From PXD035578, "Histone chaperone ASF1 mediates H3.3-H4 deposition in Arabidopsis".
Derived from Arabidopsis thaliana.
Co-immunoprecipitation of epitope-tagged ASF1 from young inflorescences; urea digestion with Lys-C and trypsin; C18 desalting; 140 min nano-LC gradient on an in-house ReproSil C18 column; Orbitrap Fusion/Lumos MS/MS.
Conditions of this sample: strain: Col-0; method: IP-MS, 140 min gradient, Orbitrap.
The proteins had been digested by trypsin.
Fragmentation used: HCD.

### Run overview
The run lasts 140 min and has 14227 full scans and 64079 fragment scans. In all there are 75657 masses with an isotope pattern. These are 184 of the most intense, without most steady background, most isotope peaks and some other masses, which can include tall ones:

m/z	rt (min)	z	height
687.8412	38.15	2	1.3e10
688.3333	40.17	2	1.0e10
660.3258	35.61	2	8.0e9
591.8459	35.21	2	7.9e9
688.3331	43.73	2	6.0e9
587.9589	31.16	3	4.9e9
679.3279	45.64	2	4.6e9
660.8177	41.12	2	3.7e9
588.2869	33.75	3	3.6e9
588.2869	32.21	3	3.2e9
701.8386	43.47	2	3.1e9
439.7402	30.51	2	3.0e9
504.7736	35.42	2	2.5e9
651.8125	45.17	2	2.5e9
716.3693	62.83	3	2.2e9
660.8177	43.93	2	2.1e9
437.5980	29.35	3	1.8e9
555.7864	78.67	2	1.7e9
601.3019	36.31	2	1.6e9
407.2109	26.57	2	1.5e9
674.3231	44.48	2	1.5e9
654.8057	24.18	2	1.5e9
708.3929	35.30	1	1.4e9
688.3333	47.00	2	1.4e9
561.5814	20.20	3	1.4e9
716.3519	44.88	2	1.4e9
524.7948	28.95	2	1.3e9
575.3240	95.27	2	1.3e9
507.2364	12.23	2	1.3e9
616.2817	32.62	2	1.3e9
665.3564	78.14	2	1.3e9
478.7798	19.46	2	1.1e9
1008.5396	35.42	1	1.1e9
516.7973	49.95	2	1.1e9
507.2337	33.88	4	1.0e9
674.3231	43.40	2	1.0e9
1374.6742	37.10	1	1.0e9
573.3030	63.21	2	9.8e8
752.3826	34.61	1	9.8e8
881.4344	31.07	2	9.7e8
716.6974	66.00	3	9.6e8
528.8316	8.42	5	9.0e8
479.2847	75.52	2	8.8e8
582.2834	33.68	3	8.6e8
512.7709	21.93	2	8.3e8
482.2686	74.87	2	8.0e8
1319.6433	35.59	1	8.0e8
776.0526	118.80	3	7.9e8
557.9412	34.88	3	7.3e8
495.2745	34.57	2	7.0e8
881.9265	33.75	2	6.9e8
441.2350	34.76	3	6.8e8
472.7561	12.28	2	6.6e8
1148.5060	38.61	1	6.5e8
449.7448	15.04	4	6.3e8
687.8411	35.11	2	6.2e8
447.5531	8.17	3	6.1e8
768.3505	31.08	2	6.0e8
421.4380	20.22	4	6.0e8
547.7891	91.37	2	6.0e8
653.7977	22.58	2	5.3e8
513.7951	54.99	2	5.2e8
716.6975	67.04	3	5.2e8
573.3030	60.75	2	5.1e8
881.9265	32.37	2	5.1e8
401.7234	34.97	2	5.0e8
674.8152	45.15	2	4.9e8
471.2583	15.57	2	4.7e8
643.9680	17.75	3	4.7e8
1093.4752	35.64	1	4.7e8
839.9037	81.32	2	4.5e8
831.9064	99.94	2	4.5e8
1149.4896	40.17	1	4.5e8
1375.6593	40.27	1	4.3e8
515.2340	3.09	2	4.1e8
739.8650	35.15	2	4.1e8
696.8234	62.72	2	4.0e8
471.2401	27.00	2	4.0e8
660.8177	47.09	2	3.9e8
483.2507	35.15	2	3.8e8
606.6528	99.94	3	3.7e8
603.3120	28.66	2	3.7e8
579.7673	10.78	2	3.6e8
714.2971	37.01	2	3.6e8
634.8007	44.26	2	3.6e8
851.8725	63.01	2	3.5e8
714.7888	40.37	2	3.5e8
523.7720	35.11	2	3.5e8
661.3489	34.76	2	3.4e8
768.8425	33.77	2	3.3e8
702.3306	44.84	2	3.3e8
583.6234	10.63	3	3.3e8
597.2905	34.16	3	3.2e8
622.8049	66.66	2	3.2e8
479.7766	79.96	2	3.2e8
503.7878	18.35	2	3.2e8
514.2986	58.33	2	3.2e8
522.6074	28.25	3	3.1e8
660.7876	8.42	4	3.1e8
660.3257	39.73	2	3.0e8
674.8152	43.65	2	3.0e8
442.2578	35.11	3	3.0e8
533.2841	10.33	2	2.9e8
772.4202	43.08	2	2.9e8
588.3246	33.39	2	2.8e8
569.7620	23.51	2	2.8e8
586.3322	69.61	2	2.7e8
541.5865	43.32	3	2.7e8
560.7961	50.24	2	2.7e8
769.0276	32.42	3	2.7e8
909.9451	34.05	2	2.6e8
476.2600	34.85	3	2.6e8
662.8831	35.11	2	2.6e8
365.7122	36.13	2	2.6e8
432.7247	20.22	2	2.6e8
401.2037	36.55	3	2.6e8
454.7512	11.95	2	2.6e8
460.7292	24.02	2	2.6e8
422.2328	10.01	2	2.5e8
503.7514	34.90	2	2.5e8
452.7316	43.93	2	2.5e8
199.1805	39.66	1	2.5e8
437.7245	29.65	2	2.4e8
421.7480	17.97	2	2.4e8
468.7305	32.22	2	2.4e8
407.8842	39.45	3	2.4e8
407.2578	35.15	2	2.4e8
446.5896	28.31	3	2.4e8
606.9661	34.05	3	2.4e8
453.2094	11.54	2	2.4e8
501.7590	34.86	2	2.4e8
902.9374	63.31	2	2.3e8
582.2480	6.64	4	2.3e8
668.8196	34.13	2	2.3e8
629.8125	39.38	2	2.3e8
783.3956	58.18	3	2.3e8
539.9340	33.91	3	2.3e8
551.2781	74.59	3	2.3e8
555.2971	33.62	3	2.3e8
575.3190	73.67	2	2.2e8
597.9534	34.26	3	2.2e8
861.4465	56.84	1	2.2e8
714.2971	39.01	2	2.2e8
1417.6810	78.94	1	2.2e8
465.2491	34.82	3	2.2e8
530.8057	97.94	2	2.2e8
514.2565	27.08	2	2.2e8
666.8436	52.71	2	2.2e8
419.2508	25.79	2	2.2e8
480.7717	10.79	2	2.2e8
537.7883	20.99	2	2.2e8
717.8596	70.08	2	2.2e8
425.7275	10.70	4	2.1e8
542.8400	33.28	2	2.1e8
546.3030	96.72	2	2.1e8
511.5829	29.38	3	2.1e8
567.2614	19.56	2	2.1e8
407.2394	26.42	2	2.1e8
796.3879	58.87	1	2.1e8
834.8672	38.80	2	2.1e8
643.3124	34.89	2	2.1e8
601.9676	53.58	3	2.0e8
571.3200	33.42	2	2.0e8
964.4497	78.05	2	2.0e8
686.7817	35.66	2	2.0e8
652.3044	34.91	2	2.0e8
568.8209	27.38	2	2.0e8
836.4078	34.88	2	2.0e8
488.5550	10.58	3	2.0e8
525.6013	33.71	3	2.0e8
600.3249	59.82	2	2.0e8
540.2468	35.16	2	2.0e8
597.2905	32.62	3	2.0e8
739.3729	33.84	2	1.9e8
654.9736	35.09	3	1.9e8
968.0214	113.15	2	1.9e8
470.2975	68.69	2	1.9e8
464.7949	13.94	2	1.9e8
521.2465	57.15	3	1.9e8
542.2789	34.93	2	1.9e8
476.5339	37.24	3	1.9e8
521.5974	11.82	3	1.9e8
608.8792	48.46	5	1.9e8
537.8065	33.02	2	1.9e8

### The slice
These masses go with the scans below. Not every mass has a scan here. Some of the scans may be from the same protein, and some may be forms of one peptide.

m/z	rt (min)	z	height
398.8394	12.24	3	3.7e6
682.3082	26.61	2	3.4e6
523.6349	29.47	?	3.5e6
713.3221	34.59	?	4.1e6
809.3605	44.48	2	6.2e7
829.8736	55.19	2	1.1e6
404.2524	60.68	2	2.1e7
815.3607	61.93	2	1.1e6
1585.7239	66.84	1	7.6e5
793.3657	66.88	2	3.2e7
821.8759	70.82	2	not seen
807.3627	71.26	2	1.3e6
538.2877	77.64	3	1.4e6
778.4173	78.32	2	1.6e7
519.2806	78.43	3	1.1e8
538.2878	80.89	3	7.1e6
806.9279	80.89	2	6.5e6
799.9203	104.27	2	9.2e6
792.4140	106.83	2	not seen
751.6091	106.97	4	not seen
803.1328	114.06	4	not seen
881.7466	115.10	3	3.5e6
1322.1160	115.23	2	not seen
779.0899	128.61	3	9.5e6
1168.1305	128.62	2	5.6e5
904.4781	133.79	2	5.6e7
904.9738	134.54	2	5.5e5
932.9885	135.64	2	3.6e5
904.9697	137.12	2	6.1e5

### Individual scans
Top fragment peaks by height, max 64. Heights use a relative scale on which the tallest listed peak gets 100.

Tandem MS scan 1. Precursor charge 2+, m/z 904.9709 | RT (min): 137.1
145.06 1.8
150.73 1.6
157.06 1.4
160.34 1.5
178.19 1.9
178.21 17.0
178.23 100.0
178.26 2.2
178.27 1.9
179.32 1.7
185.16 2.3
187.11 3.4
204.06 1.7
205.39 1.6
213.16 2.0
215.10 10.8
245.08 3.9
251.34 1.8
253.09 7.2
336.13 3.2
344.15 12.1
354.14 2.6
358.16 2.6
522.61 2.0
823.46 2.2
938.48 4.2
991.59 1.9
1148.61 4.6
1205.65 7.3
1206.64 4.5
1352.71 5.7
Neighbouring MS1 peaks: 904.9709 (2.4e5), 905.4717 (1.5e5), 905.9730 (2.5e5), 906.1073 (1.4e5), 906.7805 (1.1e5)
Ranked matches:
#1 VDEIFGPIN(deam)ESLFSIK (90%)
From: Putative H/ACA ribonucleoprotein complex subunit 1-like protein 1 (At3g03920, Q8VZT0) (or a close relative)
Peak assignments: a2 187.11 | b2 215.10 | b3 344.15 | internal-DEI 358.16 | y7 823.46 | y8 938.48 | y10 1148.61 | y11 1205.65 | y12 1352.71

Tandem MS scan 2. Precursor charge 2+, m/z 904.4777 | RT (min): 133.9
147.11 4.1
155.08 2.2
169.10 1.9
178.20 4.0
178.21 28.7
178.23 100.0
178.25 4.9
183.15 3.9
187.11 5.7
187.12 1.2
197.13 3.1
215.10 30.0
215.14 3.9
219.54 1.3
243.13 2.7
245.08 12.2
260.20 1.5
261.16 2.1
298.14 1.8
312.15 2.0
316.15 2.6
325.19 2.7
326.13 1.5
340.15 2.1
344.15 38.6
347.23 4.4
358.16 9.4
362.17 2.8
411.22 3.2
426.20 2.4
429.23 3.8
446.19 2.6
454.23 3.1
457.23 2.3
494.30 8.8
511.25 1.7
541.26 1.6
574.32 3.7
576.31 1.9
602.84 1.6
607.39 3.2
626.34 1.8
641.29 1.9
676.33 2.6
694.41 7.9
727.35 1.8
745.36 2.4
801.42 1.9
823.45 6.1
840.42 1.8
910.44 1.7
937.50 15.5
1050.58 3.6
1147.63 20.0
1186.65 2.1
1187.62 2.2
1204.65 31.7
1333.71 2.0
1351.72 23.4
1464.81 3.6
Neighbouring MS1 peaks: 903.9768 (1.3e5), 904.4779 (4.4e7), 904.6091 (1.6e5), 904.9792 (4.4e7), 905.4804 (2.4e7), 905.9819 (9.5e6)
Compared with scan 1, the neutral mass is about 0.99 Da lighter. Recurring here: scan 1's b2, b3 and y7. Shifted by that mass: scan 1's y8 to 937.50, y10 to 1147.63, y11 to 1204.65, y12 to 1351.72.
Ranked matches:
#1 VDEIFGPINESLFSIK (99%)
From: Putative H/ACA ribonucleoprotein complex subunit 1-like protein 1 (At3g03920, Q8VZT0) (or a close relative)
Peak assignments: y1 147.11 | internal-GP 155.08 | a2 187.11 | b2 215.10 | internal-EI-CO 215.14 | internal-EI 243.13 | internal-DE 245.08 | y2 260.20 | internal-IF 261.16 | a3 316.15 | internal-PIN 325.19 | b3-H2O 326.13 | internal-DEI-H2O 340.15 | b3 344.15 | y3 347.23 | internal-DEI 358.16 | a4 429.23 | internal-PINE 454.23 | b4 457.23 | y4 494.30 | internal-PINES 541.26 | y10^2+ 574.32 | y11^2+ 602.84 | y5 607.39 | y6 694.41 | y7 823.45 | y8 937.50 | y9 1050.58 | y10 1147.63 | y11-H2O 1186.65 | y11-NH3 1187.62 | y11 1204.65 | y12-H2O 1333.71 | y12 1351.72 | y13 1464.81

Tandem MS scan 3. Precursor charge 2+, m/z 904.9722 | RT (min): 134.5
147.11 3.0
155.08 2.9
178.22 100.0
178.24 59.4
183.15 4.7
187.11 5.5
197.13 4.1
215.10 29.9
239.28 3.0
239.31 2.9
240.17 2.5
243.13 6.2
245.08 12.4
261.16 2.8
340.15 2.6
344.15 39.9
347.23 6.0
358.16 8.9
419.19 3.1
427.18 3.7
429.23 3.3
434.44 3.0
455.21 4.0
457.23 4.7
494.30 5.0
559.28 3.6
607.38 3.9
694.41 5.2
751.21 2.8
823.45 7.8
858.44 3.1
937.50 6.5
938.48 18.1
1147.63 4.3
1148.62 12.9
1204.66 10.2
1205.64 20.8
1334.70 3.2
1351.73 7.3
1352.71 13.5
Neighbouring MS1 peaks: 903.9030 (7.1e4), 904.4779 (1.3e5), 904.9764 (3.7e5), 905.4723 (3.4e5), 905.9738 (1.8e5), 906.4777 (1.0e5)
Same precursor as scan 1, but 3 min earlier. Shared peaks include that scan's b2, b3, y7, y8, y10, y11 and y12.
Ranked matches:
#1 VDEIFGPIN(deam)ESLFSIK (98%)
From: Putative H/ACA ribonucleoprotein complex subunit 1-like protein 1 (At3g03920, Q8VZT0) (or a close relative)
Peak assignments: y1 147.11 | internal-GP 155.08 | a2 187.11 | b2 215.10 | internal-EI 243.13 | internal-DE 245.08 | internal-IF 261.16 | internal-DEI-H2O 340.15 | b3 344.15 | y3 347.23 | internal-DEI 358.16 | a4 429.23 | internal-PIN(deam)E 455.21 | b4 457.23 | y4 494.30 | y5 607.38 | y6 694.41 | y7 823.45 | y8 938.48 | y10 1148.62 | y11 1205.64 | y12-H2O 1334.70 | y12 1352.71

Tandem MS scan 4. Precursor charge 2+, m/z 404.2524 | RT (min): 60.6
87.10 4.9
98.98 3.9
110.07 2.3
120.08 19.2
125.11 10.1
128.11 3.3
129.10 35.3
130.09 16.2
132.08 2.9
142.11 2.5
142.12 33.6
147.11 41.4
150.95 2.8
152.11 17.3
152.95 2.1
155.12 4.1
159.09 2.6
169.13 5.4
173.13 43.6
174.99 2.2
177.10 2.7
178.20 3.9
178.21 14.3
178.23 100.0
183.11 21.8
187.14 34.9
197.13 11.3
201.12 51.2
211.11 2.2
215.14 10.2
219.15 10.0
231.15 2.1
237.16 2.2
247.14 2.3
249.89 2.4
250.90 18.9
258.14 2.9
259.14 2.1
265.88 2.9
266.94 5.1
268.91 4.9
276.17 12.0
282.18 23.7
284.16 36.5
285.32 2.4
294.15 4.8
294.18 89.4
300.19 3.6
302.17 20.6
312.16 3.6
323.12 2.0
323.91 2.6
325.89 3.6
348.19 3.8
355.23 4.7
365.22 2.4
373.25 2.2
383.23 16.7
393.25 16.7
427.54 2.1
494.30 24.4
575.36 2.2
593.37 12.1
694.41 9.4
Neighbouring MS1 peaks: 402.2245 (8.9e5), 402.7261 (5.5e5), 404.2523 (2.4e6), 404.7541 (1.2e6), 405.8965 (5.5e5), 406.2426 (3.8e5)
Ranked matches:
#1 ITSLVFK (99%)
From: Jacalin-related lectin 22 (JAL22, O80950)
Peak assignments: imm F 120.08 | y1-H2O 129.10 | y1-NH3 130.09 | y1 147.11 | a2 187.14 | b2-H2O 197.13 | b2 215.14 | y2-H2O 276.17 | internal-SLV-H2O 282.18 | b3-H2O 284.16 | y2 294.18 | internal-SLV 300.19 | b3 302.17 | y3 393.25 | y5-H2O 575.36 | y5 593.37 | y6 694.41

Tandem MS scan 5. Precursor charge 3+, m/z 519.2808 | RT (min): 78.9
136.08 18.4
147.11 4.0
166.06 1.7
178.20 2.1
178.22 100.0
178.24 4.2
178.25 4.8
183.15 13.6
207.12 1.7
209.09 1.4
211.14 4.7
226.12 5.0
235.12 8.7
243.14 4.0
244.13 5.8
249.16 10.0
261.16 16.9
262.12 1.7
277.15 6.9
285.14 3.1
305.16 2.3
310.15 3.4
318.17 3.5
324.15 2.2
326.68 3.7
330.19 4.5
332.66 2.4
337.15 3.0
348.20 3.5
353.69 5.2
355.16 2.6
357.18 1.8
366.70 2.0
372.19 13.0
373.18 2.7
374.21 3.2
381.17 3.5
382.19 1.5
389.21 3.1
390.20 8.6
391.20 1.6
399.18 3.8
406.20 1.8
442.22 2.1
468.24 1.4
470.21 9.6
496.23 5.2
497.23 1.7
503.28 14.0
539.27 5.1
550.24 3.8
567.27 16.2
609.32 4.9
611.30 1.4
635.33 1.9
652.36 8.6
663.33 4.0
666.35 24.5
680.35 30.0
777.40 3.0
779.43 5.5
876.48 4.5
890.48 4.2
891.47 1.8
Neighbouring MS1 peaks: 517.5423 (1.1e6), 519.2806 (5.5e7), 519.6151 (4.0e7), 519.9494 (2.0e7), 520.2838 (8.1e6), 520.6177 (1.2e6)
Ranked matches:
#1 IPHFNAPIYLENK (99%)
From: Putative H/ACA ribonucleoprotein complex subunit 1-like protein 1 (At3g03920, Q8VZT0)
Peak assignments: imm Y 136.08 | y1 147.11 | a2 183.15 | internal-PH-CO 207.12 | b2 211.14 | internal-PH 235.12 | internal-LE 243.14 | y2-NH3 244.13 | internal-IY-CO 249.16 | y2 261.16 | internal-FN 262.12 | internal-IY 277.15 | internal-HF 285.14 | b5^2+ 305.16 | b3-H2O 330.19 | b3 348.20 | y3-H2O 372.19 | internal-PHF 382.19 | b7^2+ 389.21 | y3 390.20 | internal-HFN 399.18 | internal-YLE 406.20 | internal-HFNA 470.21 | internal-PHFN 496.23 | y4 503.28 | internal-PHFNA 567.27 | b5 609.32 | a6 652.36 | b6-NH3 663.33 | y5 666.35 | b6 680.35 | b7 777.40 | y6 779.43 | y7 876.48 | b8 890.48

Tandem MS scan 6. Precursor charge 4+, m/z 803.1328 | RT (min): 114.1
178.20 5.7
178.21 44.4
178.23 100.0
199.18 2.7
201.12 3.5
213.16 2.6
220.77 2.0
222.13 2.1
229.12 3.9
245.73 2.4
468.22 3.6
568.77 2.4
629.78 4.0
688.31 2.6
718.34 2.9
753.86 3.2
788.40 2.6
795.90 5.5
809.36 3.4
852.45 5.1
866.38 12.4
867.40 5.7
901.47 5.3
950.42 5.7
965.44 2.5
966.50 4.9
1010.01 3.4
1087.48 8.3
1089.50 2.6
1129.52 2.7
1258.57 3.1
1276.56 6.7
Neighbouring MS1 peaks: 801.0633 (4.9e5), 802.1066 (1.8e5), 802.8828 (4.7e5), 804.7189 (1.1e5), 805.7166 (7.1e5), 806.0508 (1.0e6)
Ranked matches:
#1 FGGFRDEGPPSEVVEVATFVHAC(cam)EGDAVTK as its M+2 isotope (60%)
From: Putative H/ACA ribonucleoprotein complex subunit 1-like protein 1 (At3g03920, Q8VZT0), if the peptide is right
Peak assignments: y4-NH3^2+ 201.12 | b12-H2O^2+ 629.78 | b13^2+ 688.31 | b7 809.36 | b8 866.38 | y16^2+ 867.40 | y9 950.42 | y10 1087.48 | b11-H2O 1129.52 | b12-H2O 1258.57 | b12 1276.56

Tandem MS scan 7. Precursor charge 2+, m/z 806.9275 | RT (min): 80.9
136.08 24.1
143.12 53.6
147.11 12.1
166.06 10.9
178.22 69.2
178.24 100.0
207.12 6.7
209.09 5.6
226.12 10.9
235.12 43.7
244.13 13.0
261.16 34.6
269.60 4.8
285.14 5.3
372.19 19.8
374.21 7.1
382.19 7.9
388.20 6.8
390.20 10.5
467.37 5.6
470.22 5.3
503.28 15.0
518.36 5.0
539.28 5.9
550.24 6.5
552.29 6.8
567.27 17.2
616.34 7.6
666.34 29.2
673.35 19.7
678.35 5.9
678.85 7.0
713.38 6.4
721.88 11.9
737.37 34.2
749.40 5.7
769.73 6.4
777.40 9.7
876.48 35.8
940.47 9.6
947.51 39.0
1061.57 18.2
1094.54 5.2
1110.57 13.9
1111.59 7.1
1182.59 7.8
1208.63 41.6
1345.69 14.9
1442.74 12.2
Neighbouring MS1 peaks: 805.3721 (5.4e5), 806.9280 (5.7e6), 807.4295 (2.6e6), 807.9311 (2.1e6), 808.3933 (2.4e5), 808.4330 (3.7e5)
Against scan 5, this peptide measures about 57.02 Da heavier. The peaks in common include scan 5's y1, y2, y3, y4 and y7. Moved by the same mass: scan 5's b5 to 666.34, b6 to 737.37, b8 to 947.51.
Ranked matches:
#1 (cam)-IPHFNAPIYLENK (85%)
From: Putative H/ACA ribonucleoprotein complex subunit 1-like protein 1 (At3g03920, Q8VZT0)
Peak assignments: imm Y 136.08 | a1 143.12 | y1 147.11 | internal-PH-CO 207.12 | internal-PH 235.12 | y2-NH3 244.13 | y2 261.16 | internal-HF 285.14 | y3-H2O 372.19 | internal-PIY 374.21 | internal-PHF 382.19 | y3 390.20 | y4 503.28 | b4 552.29 | internal-PHFNA 567.27 | internal-PIYLE 616.34 | b5 666.34 | y11^2+ 673.35 | y12^2+ 721.88 | b6 737.37 | y7 876.48 | b8 947.51 | y9 1061.57 | b9 1110.57 | y10 1208.63 | y11 1345.69 | y12 1442.74

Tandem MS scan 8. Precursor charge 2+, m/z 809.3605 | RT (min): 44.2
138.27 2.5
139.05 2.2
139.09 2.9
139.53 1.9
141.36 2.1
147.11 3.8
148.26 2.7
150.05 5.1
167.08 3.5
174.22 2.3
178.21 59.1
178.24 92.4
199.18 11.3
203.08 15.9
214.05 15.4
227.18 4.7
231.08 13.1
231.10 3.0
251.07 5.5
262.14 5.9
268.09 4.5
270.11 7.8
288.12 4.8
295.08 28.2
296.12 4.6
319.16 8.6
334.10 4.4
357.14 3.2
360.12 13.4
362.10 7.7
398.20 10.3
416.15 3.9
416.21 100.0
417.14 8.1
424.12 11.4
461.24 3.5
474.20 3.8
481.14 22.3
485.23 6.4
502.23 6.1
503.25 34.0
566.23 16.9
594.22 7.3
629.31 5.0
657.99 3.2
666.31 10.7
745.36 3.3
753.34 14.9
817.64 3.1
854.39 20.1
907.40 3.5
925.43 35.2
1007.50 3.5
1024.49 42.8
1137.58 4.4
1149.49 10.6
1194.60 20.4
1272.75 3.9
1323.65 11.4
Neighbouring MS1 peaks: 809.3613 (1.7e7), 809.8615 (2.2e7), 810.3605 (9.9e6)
Ranked matches:
#1 M(ox)M(ox)EGIVATSYSPGDK (99%)
From: Putative H/ACA ribonucleoprotein complex subunit 1-like protein 1 (At3g03920, Q8VZT0)
Peak assignments: y1 147.11 | b2-CH4SO 231.08 | y2 262.14 | internal-PGD 270.11 | b2 295.08 | y3 319.16 | internal-M(ox)EG 334.10 | internal-SPGD 357.14 | b3-CH4SO 360.12 | y4-H2O 398.20 | y4 416.21 | b4-CH4SO 417.14 | b3 424.12 | b4 481.14 | y5-H2O 485.23 | y5 503.25 | a5 566.23 | b5 594.22 | y6 666.31 | y7 753.34 | y8 854.39 | y9 925.43 | y10 1024.49 | y11 1137.58 | y12 1194.60 | y13 1323.65

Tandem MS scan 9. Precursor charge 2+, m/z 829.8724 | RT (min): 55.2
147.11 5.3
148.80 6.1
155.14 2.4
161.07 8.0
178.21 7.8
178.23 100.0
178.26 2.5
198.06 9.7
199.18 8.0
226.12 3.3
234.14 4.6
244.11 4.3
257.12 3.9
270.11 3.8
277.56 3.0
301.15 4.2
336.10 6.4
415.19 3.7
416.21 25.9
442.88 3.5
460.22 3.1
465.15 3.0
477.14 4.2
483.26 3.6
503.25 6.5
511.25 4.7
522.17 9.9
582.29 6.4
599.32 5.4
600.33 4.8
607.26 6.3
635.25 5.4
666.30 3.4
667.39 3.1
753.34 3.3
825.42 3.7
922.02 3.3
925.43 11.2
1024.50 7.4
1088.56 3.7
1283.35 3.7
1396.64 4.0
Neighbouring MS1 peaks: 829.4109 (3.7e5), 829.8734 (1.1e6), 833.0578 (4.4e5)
Ranked matches:
#1 (cam)-MM(ox)EGIVATSYSPGDK (35%)
#2 (cam)-M(ox)MEGIVATSYSPGDK (35%)
From: Putative H/ACA ribonucleoprotein complex subunit 1-like protein 1 (At3g03920, Q8VZT0), if the peptide is right
Peak assignments, taking the likeliest candidate: y1 147.11 | a1 161.07 | y3-H2O 301.15 | b2 336.10 | y4 416.21 | b3 465.15 | y5 503.25 | b4 522.17 | a5 607.26 | b5 635.25 | y6 666.30 | y7 753.34 | y9 925.43 | y10 1024.50

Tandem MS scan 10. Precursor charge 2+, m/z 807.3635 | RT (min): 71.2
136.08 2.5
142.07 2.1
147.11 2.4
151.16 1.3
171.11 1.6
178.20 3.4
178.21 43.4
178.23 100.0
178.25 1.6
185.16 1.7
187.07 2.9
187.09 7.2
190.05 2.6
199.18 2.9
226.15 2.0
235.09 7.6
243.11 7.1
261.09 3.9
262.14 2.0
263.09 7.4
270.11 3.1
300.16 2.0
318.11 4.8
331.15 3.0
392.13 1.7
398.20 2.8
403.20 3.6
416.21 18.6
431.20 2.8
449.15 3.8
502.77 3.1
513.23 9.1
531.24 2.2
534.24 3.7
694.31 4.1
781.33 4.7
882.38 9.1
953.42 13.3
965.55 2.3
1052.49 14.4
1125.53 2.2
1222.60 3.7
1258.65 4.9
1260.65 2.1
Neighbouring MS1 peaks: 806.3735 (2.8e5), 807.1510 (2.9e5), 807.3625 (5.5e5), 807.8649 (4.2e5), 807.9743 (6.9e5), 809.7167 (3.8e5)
Compared with scan 8, this peptide measures about 3.99 Da lighter. The peaks in common include scan 8's y1, y2 and y4.
Ranked matches:
#1 MMEGIVATSYS(fo)PGDK (90%)
From: Putative H/ACA ribonucleoprotein complex subunit 1-like protein 1 (At3g03920, Q8VZT0)
Peak assignments: imm Y 136.08 | y1 147.11 | a2 235.09 | y2 262.14 | b2 263.09 | internal-S(fo)PG 270.11 | internal-MEG 318.11 | b3 392.13 | y4-H2O 398.20 | y4 416.21 | internal-MEGI 431.20 | b4 449.15 | y5-H2O 513.23 | y5 531.24 | y6 694.31 | y7 781.33 | y8 882.38 | y9 953.42 | y10 1052.49 | y12 1222.60

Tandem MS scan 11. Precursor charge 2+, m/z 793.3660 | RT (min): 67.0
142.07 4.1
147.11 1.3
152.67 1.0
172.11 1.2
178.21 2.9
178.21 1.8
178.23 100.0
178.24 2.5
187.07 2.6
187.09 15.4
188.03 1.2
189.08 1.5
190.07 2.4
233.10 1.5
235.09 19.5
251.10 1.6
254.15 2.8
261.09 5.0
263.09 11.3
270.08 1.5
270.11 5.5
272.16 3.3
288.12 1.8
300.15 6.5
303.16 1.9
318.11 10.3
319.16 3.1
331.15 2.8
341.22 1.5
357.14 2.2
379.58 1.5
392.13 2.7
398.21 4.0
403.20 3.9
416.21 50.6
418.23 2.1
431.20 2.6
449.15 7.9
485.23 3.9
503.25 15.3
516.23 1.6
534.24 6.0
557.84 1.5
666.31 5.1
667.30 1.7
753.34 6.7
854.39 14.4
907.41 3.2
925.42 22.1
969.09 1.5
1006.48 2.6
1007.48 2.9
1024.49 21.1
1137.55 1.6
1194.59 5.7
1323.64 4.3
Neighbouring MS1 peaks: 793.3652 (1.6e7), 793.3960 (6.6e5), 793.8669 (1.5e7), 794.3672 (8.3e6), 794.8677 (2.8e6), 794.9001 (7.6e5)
Against scan 10, this peptide measures about 28.00 Da lighter. Shared peaks include scan 10's b2, b3, b4, y1 and y4. Shifted by that mass: that scan's y5 to 503.25, y6 to 666.31, y7 to 753.34, y8 to 854.39, y9 to 925.42.
Ranked matches:
#1 MMEGIVATSYSPGDK (99%)
From: Putative H/ACA ribonucleoprotein complex subunit 1-like protein 1 (At3g03920, Q8VZT0)
Peak assignments: y1 147.11 | internal-EG 187.07 | internal-TS 189.08 | internal-ME-CO 233.10 | a2 235.09 | internal-SY 251.10 | internal-VAT-H2O 254.15 | internal-ME 261.09 | b2 263.09 | internal-PGD 270.11 | internal-VAT 272.16 | internal-EGI 300.15 | internal-MEG 318.11 | y3 319.16 | internal-SPGD 357.14 | b3 392.13 | y4-H2O 398.21 | y4 416.21 | internal-MEGI 431.20 | b4 449.15 | y5-H2O 485.23 | y5 503.25 | y6 666.31 | y7 753.34 | y8 854.39 | y9-H2O 907.41 | y9 925.42 | y10-H2O 1006.48 | y10-H2O isotope 1007.48 | y10 1024.49 | y12 1194.59 | y13 1323.64

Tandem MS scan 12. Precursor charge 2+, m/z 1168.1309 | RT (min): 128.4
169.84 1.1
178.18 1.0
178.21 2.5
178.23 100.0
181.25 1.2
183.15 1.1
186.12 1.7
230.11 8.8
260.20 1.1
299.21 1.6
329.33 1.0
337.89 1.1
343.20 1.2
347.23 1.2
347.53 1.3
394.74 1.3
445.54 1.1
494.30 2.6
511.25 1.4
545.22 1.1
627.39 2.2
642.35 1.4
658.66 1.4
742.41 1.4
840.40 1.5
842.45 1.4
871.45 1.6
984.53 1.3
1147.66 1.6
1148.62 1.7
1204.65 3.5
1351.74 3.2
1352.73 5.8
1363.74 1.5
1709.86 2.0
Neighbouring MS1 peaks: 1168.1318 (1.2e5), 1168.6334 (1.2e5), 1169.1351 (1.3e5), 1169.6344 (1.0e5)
Relative to scan 2, the neutral mass is about 527.31 Da heavier. Shared peaks include that scan's y2, y3, y4, y11 and y12. Moved by the same mass: scan 2's b2 to 742.41 (b7 here), b3 to 871.45 (b8 here), b4 to 984.53 (b9 here).
Ranked matches:
#1 TQIGKVDEIFGPINESLFSIK (99%)
From: Putative H/ACA ribonucleoprotein complex subunit 1-like protein 1 (At3g03920, Q8VZT0)
Peak assignments: b2 230.11 | y2 260.20 | b3 343.20 | y3 347.23 | y4 494.30 | b6 627.39 | b7 742.41 | b8 871.45 | b9 984.53 | y11 1204.65 | y12 1351.74

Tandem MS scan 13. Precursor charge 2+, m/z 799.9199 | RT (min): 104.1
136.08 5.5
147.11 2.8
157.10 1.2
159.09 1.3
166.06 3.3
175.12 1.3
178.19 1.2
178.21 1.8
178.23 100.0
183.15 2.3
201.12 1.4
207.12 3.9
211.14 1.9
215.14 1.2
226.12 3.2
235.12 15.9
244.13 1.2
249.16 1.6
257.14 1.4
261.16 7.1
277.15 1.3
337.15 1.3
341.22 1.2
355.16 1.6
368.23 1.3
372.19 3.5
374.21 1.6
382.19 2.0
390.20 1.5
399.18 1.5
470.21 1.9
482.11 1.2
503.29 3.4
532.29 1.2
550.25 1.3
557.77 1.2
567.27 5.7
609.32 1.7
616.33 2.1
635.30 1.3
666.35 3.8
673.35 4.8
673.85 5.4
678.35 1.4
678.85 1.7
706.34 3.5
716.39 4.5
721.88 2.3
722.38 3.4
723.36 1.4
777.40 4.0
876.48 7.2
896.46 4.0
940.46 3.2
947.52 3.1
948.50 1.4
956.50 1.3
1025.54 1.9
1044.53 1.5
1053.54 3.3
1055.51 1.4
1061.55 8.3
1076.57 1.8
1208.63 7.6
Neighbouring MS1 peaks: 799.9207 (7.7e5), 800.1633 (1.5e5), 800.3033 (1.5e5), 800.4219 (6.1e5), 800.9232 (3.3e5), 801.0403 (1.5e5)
Compared with scan 7, the neutral mass is about 14.02 Da lighter. The peaks in common include scan 7's y2, y3, y4, y7, y9, y10, y11^2+ and y12^2+. Moved by the same mass: that scan's b6 to 723.36.
Ranked matches:
#1 (carb)-IPHFNAPIYLENK (90%)
From: Putative H/ACA ribonucleoprotein complex subunit 1-like protein 1 (At3g03920, Q8VZT0)
Peak assignments: imm Y 136.08 | y1 147.11 | b1 157.10 | y2-NH3 244.13 | y2 261.16 | y3-H2O 372.19 | internal-PHF 382.19 | y3 390.20 | internal-HFN 399.18 | internal-HFNA 470.21 | y4 503.29 | internal-PHFNA 567.27 | internal-PIYLE 616.33 | b5-NH3 635.30 | y5 666.35 | y11^2+ 673.35 | y11^2+ isotope 673.85 | b6-NH3 706.34 | y12^2+ 721.88 | y12^2+ isotope 722.38 | b6 723.36 | y7 876.48 | y8 947.52 | y9-NH3 1044.53 | y9 1061.55 | y10 1208.63

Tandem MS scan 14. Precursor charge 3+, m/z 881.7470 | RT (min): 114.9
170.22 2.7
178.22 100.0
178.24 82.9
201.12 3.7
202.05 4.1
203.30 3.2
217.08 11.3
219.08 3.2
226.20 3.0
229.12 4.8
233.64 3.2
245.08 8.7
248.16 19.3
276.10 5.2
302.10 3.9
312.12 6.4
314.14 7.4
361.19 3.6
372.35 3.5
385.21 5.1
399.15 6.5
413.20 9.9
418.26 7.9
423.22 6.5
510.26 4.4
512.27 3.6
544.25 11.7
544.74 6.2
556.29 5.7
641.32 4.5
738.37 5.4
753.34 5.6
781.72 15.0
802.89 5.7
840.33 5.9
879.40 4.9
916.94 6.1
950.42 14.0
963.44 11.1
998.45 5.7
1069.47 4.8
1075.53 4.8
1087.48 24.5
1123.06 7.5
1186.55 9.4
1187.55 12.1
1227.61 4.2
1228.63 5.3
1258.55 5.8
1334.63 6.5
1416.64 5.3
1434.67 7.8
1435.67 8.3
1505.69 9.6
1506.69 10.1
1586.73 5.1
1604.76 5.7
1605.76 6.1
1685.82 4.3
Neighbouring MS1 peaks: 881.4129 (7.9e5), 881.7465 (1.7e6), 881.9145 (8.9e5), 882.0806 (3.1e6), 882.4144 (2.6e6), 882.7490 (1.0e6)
Ranked matches:
#1 DEGPPSEVVEVATFVHAC(cam)EGDAVTK (99%)
From: Putative H/ACA ribonucleoprotein complex subunit 1-like protein 1 (At3g03920, Q8VZT0)
Peak assignments: y4-NH3^2+ 201.12 | a2 217.08 | b2 245.08 | y2 248.16 | b3 302.10 | internal-PSE 314.14 | b4 399.15 | internal-PSEV 413.20 | y4 418.26 | internal-PPSEV 510.26 | internal-PSEVV 512.27 | y10^2+ 544.25 | y14^2+ 753.34 | y15^2+ 802.89 | y8 879.40 | y17^2+ 916.94 | y9 950.42 | y10-H2O 1069.47 | y10 1087.48 | y21^2+ 1123.06 | y11 1186.55 | y11 isotope 1187.55 | y13-H2O 1416.64 | y13 1434.67 | y13 isotope 1435.67 | y14 1505.69 | y14 isotope 1506.69 | y15-H2O 1586.73 | y15 1604.76 | y15 isotope 1605.76

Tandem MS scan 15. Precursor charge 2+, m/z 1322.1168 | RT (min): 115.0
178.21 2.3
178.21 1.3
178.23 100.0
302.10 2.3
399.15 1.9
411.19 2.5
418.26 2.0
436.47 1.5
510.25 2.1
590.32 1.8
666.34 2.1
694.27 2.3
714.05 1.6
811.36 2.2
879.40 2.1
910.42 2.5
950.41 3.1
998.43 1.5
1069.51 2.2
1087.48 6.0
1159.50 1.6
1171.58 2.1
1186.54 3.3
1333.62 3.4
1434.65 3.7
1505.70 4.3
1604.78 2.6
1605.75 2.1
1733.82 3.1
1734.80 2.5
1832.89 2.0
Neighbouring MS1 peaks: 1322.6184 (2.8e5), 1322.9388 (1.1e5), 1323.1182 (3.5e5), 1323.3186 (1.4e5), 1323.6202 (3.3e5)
The same neutral mass as scan 14, in a different charge state and at about the same time. The peaks in common include scan 14's y4, y8, y9, y10, y11, y13, y14 and y15.
Ranked matches:
#1 DEGPPSEVVEVATFVHAC(cam)EGDAVTK (99%)
From: Putative H/ACA ribonucleoprotein complex subunit 1-like protein 1 (At3g03920, Q8VZT0)
Peak assignments: b3 302.10 | b4 399.15 | internal-PPSE 411.19 | y4 418.26 | internal-PPSEV 510.25 | y6 590.32 | b7-H2O 694.27 | b8 811.36 | y8 879.40 | b9 910.42 | y9 950.41 | y10 1087.48 | y22^2+ 1171.58 | y11 1186.54 | y12 1333.62 | y13 1434.65 | y14 1505.70 | y15 1604.78 | y16 1733.82 | y17 1832.89

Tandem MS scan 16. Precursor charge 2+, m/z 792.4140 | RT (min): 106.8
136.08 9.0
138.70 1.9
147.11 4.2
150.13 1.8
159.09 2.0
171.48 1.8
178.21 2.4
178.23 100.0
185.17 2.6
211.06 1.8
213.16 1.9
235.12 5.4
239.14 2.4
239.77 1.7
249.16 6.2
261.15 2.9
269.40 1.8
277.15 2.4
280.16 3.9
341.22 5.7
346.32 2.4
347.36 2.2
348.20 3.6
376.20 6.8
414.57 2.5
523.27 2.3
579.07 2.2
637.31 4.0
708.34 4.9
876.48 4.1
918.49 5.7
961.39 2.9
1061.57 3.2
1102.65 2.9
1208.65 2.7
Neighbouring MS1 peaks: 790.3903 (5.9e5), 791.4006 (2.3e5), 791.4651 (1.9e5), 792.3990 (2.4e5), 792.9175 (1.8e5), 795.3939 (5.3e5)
Relative to scan 5, this peptide measures about 27.99 Da heavier. The peaks in common include scan 5's y1, y2 and y7. Shifted by that mass: that scan's b2 to 239.14, b3 to 376.20, b5 to 637.31, b6 to 708.34, b8 to 918.49.
Ranked matches:
#1 (fo)-IPHFNAPIYLENK (85%)
From: Putative H/ACA ribonucleoprotein complex subunit 1-like protein 1 (At3g03920, Q8VZT0)
Peak assignments: imm Y 136.08 | y1 147.11 | b2 239.14 | y2 261.15 | a3 348.20 | b3 376.20 | b4 523.27 | b5 637.31 | b6 708.34 | y7 876.48 | b8 918.49 | y9 1061.57 | y10 1208.65

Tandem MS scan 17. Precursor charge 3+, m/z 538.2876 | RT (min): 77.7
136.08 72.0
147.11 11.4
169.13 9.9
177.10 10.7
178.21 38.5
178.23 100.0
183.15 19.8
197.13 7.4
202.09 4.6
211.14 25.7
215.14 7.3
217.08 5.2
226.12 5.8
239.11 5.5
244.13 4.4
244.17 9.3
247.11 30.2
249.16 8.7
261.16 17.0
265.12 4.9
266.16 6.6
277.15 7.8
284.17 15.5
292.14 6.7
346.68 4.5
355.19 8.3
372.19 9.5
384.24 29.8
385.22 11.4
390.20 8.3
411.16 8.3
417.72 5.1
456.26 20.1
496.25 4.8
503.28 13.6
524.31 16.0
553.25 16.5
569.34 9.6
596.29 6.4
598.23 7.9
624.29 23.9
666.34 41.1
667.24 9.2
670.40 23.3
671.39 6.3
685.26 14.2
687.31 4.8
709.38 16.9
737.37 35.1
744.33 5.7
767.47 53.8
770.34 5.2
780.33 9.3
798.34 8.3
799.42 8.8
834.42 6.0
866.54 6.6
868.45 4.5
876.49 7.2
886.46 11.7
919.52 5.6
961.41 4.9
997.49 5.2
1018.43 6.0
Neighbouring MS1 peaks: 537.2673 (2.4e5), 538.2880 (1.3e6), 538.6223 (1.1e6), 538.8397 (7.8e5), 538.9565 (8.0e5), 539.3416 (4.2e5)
Same neutral mass as scan 7, in a different charge state, but 3 min earlier. A modification may sit on another residue here, which would move the fragments between the two sites. Shared peaks include scan 7's b5, b6, y1, y2, y3, y4 and y7.
Ranked matches:
#1 IPH(cam)FNAPIYLENK (55%)
#2 (cam)-IPHFNAPIYLENK (15%)
From: Putative H/ACA ribonucleoprotein complex subunit 1-like protein 1 (At3g03920, Q8VZT0), if the peptide is right
Peak assignments, taking the likeliest candidate: imm Y 136.08 | y1 147.11 | a2 183.15 | b2 211.14 | y2-NH3 244.13 | y2 261.16 | y3-H2O 372.19 | y3 390.20 | b7^2+ 417.72 | y4 503.28 | internal-PH(cam)FN 553.25 | internal-PH(cam)FNA 624.29 | b5 666.34 | a6 709.38 | b6 737.37 | b7 834.42 | y7 876.49

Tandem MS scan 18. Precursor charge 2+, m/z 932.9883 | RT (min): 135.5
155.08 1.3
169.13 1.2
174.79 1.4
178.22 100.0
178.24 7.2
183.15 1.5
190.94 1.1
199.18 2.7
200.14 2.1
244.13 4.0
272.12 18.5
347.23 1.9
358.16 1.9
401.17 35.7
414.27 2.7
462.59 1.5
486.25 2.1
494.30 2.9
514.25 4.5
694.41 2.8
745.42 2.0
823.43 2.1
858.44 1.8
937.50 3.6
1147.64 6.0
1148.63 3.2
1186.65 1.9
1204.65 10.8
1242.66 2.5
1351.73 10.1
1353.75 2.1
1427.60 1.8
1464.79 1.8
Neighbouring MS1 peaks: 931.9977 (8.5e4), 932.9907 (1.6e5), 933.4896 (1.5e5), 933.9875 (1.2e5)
Relative to scan 2, the neutral mass is about 57.02 Da heavier. Shared peaks include that scan's y3, y4, y6, y8, y10, y11 and y12. Moved by the same mass: that scan's b2 to 272.12, b3 to 401.17, b4 to 514.25.
Ranked matches:
#1 (cam)-VDEIFGPINESLFSIK (75%)
From: Putative H/ACA ribonucleoprotein complex subunit 1-like protein 1 (At3g03920, Q8VZT0) (or a close relative), if the peptide is right
Peak assignments: internal-GP 155.08 | a2 244.13 | b2 272.12 | y3 347.23 | internal-DEI 358.16 | b3 401.17 | a4 486.25 | y4 494.30 | b4 514.25 | y6 694.41 | y8 937.50 | y10 1147.64 | y11-H2O 1186.65 | y11 1204.65 | y12 1351.73

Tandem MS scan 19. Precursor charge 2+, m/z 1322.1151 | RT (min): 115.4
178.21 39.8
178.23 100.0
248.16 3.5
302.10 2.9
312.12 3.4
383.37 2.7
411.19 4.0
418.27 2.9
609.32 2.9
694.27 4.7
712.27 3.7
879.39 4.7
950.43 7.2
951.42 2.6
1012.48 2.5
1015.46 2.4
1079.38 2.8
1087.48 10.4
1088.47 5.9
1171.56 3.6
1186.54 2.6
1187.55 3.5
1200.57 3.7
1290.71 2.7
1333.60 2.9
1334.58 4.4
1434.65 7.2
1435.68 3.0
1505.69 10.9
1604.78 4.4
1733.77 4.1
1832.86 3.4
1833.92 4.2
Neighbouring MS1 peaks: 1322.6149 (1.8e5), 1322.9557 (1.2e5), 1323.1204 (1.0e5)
Same precursor as scan 15 and at about the same time. Shared peaks include scan 15's y10, y11, y12, y13, y14, y15, y17 and y22^2+.
Ranked matches:
#1 DEGPPSEVVEVATFVHAC(cam)EGDAVTK (99%)
From: Putative H/ACA ribonucleoprotein complex subunit 1-like protein 1 (At3g03920, Q8VZT0)
Peak assignments: y2 248.16 | b3 302.10 | internal-PPSE 411.19 | y4 418.27 | internal-PPSEVV 609.32 | b7-H2O 694.27 | b7 712.27 | y8 879.39 | y9 950.43 | y10 1087.48 | y22^2+ 1171.56 | y11 1186.54 | y11 isotope 1187.55 | y12 1333.60 | y13 1434.65 | y14 1505.69 | y15 1604.78 | y17 1832.86

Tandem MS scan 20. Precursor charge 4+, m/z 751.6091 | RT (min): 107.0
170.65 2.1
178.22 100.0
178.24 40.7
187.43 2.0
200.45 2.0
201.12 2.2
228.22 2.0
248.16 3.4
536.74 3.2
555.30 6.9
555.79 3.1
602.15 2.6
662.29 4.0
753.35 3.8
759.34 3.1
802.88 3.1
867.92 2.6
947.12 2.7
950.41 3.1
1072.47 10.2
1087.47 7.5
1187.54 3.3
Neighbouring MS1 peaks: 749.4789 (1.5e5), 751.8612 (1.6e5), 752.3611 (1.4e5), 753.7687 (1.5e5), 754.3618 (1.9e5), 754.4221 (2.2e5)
Relative to scan 14, the neutral mass is about 360.19 Da heavier. The peaks in common include that scan's y2, y9, y10, y14^2+ and y15^2+. Moved by the same mass: that scan's b3 to 662.29 (b6 here), b4 to 759.34 (b7 here).
Ranked matches:
#1 GFRDEGPPSEVVEVATFVHAC(cam)EGDAVTK (90%)
From: Putative H/ACA ribonucleoprotein complex subunit 1-like protein 1 (At3g03920, Q8VZT0)
Peak assignments: y4-NH3^2+ 201.12 | y2 248.16 | b10^2+ 536.74 | b6 662.29 | y14^2+ 753.35 | b7 759.34 | y15^2+ 802.88 | y9 950.41 | b10 1072.47 | y10 1087.47

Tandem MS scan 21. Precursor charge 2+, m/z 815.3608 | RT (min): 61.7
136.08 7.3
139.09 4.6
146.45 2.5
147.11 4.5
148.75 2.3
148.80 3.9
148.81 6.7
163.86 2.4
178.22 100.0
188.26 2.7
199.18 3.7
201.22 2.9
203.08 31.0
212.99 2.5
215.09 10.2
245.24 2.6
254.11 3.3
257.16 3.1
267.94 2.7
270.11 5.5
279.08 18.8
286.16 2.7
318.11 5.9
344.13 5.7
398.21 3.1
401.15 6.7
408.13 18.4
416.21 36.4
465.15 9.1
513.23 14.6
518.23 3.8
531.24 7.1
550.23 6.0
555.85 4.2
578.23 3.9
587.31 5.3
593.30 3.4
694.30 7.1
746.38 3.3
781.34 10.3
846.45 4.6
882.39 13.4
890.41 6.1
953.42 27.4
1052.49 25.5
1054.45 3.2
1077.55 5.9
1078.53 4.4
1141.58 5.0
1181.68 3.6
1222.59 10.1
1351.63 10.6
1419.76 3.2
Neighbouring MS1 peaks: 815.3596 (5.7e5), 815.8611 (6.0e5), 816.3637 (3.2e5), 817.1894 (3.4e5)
Against scan 10, this peptide measures about 15.99 Da heavier. Shared peaks include that scan's y4, y5, y6, y7, y8, y9, y10 and y12. Shifted by that mass: scan 10's b2 to 279.08, b3 to 408.13, b4 to 465.15.
Ranked matches:
#1 M(ox)MEGIVATSYS(fo)PGDK (50%)
#2 MM(ox)EGIVATSYS(fo)PGDK (35%)
From: Putative H/ACA ribonucleoprotein complex subunit 1-like protein 1 (At3g03920, Q8VZT0)
Peak assignments, taking the likeliest candidate: imm Y 136.08 | y1 147.11 | b2-CH4SO 215.09 | internal-S(fo)PG 270.11 | b2 279.08 | internal-MEG 318.11 | b3-CH4SO 344.13 | y4-H2O 398.21 | b4-CH4SO 401.15 | b3 408.13 | y4 416.21 | b4 465.15 | y5-H2O 513.23 | y10-NH3^2+ 518.23 | y5 531.24 | a5 550.23 | b5 578.23 | y6 694.30 | y7 781.34 | y8 882.39 | y9 953.42 | y10 1052.49 | y12 1222.59 | y13 1351.63

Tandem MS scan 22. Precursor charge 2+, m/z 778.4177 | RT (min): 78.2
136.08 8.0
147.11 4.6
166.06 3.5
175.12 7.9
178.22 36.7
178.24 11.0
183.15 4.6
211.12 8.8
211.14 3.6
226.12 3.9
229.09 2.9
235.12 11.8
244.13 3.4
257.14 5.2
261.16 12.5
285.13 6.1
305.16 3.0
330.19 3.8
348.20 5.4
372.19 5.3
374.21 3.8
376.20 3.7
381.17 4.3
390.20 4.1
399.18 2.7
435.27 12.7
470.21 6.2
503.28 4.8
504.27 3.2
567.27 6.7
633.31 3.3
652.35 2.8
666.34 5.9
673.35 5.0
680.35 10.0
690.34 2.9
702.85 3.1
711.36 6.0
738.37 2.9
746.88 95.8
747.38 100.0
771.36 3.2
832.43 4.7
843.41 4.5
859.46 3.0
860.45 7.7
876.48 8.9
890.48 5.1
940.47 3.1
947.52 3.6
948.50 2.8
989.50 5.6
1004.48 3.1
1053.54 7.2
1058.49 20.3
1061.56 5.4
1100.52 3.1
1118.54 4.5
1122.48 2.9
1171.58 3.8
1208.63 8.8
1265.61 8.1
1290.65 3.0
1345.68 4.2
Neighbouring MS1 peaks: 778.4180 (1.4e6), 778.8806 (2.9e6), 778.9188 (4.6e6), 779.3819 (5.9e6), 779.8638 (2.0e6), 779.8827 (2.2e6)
The same neutral mass as scan 5, at another charge. Shared peaks include that scan's b6, b8, y1, y2, y3, y4, y5 and y7.
Ranked matches:
#1 IPHFNAPIYLENK (99%)
From: Putative H/ACA ribonucleoprotein complex subunit 1-like protein 1 (At3g03920, Q8VZT0)
Peak assignments: imm Y 136.08 | y1 147.11 | a2 183.15 | b2 211.14 | y2-NH3 244.13 | y2 261.16 | b3-H2O 330.19 | b3 348.20 | y3-H2O 372.19 | internal-PIY 374.21 | y3 390.20 | internal-HFN 399.18 | internal-HFNA 470.21 | y4 503.28 | internal-PHFNA 567.27 | a6 652.35 | y5 666.34 | y11^2+ 673.35 | b6 680.35 | y7-NH3 859.46 | y7 876.48 | b8 890.48 | y8 947.52 | b9 1053.54 | y9 1061.56 | y10 1208.63 | y11 1345.68

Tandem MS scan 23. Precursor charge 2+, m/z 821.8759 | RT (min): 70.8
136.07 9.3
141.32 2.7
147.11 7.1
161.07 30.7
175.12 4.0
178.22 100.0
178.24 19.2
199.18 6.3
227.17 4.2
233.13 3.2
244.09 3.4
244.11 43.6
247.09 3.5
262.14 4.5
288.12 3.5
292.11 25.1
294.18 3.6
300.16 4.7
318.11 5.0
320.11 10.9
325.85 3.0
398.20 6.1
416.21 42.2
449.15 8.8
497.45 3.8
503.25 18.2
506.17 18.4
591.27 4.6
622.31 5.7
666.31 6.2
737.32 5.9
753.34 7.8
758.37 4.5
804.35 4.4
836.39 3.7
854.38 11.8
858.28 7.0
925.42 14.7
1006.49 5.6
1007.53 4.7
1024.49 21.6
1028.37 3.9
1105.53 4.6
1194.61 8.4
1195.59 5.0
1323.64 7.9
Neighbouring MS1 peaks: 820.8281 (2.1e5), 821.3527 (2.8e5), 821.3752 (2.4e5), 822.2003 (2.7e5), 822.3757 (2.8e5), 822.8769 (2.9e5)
Relative to scan 11, this peptide measures about 57.02 Da heavier. Shared peaks include scan 11's y5, y6, y7, y8, y9, y10, y12 and y13. Moved by the same mass: that scan's b2 to 320.11, b3 to 449.15, b4 to 506.17.
Ranked matches:
#1 (cam)-MMEGIVATSYSPGDK (65%)
#2 MM(cam)EGIVATSYSPGDK (5%)
#3 M(cam)MEGIVATSYSPGDK (5%)
From: Putative H/ACA ribonucleoprotein complex subunit 1-like protein 1 (At3g03920, Q8VZT0), if the peptide is right
Peak assignments, taking the likeliest candidate: imm Y 136.07 | y1 147.11 | a1 161.07 | y2 262.14 | a2 292.11 | internal-EGI 300.16 | internal-MEG 318.11 | b2 320.11 | y4-H2O 398.20 | y4 416.21 | b3 449.15 | y5 503.25 | b4 506.17 | y6 666.31 | y7 753.34 | y8 854.38 | y9 925.42 | y10-H2O 1006.49 | y10 1024.49 | y12 1194.61 | y13 1323.64

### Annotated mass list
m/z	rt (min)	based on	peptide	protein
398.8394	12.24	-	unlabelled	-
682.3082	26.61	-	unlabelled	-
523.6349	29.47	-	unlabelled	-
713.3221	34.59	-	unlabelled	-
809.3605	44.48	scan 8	M(ox)M(ox)EGIVATSYSPGDK	At3g03920
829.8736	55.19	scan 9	(cam)-MM(ox)EGIVATSYSPGDK (only a guess)	At3g03920, if the peptide is right
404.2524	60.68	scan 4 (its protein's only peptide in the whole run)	ITSLVFK	JAL22 (rests on one peptide)
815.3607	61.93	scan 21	M(ox)MEGIVATSYS(fo)PGDK (site uncertain)	At3g03920
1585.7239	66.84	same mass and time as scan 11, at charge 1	MMEGIVATSYSPGDK	At3g03920
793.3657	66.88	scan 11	MMEGIVATSYSPGDK	At3g03920
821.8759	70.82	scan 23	(cam)-MMEGIVATSYSPGDK (uncertain)	At3g03920, if the peptide is right
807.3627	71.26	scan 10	MMEGIVATSYS(fo)PGDK	At3g03920
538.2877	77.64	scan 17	IPH(cam)FNAPIYLENK (uncertain)	At3g03920, if the peptide is right
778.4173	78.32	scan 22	IPHFNAPIYLENK	At3g03920
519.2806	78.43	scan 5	IPHFNAPIYLENK	At3g03920
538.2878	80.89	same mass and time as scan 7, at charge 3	(cam)-IPHFNAPIYLENK	At3g03920
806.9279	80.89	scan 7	(cam)-IPHFNAPIYLENK	At3g03920
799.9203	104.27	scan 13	(carb)-IPHFNAPIYLENK	At3g03920
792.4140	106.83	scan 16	(fo)-IPHFNAPIYLENK	At3g03920
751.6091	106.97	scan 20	GFRDEGPPSEVVEVATFVHAC(cam)EGDAVTK	At3g03920
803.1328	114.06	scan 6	FGGFRDEGPPSEVVEVATFVHAC(cam)EGDAVTK as its M+2 isotope (uncertain)	At3g03920, if the peptide is right
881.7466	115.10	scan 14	DEGPPSEVVEVATFVHAC(cam)EGDAVTK	At3g03920
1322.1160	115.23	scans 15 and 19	DEGPPSEVVEVATFVHAC(cam)EGDAVTK	At3g03920
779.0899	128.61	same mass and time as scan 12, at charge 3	TQIGKVDEIFGPINESLFSIK	At3g03920
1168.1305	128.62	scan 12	TQIGKVDEIFGPINESLFSIK	At3g03920
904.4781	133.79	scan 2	VDEIFGPINESLFSIK	At3g03920 (or a close relative)
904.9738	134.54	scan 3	VDEIFGPIN(deam)ESLFSIK	At3g03920 (or a close relative)
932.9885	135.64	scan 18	(cam)-VDEIFGPINESLFSIK (uncertain)	At3g03920 (or a close relative), if the peptide is right
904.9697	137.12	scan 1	VDEIFGPIN(deam)ESLFSIK	At3g03920 (or a close relative)

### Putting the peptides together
- Scans 1, 2, 3, 5, 7, 8, 10, 11, 12, 13, 14, 15, 16, 19, 20, 21 and 22: 6 peptides of Putative H/ACA ribonucleoprotein complex subunit 1-like protein 1 (At3g03920, Q8VZT0). These scans cover residues 48-75 and 81-129 of its 202 residues. 1 of the peptides could also come from a close relative. Scans 6, 9, 17, 18 and 23 may belong here too.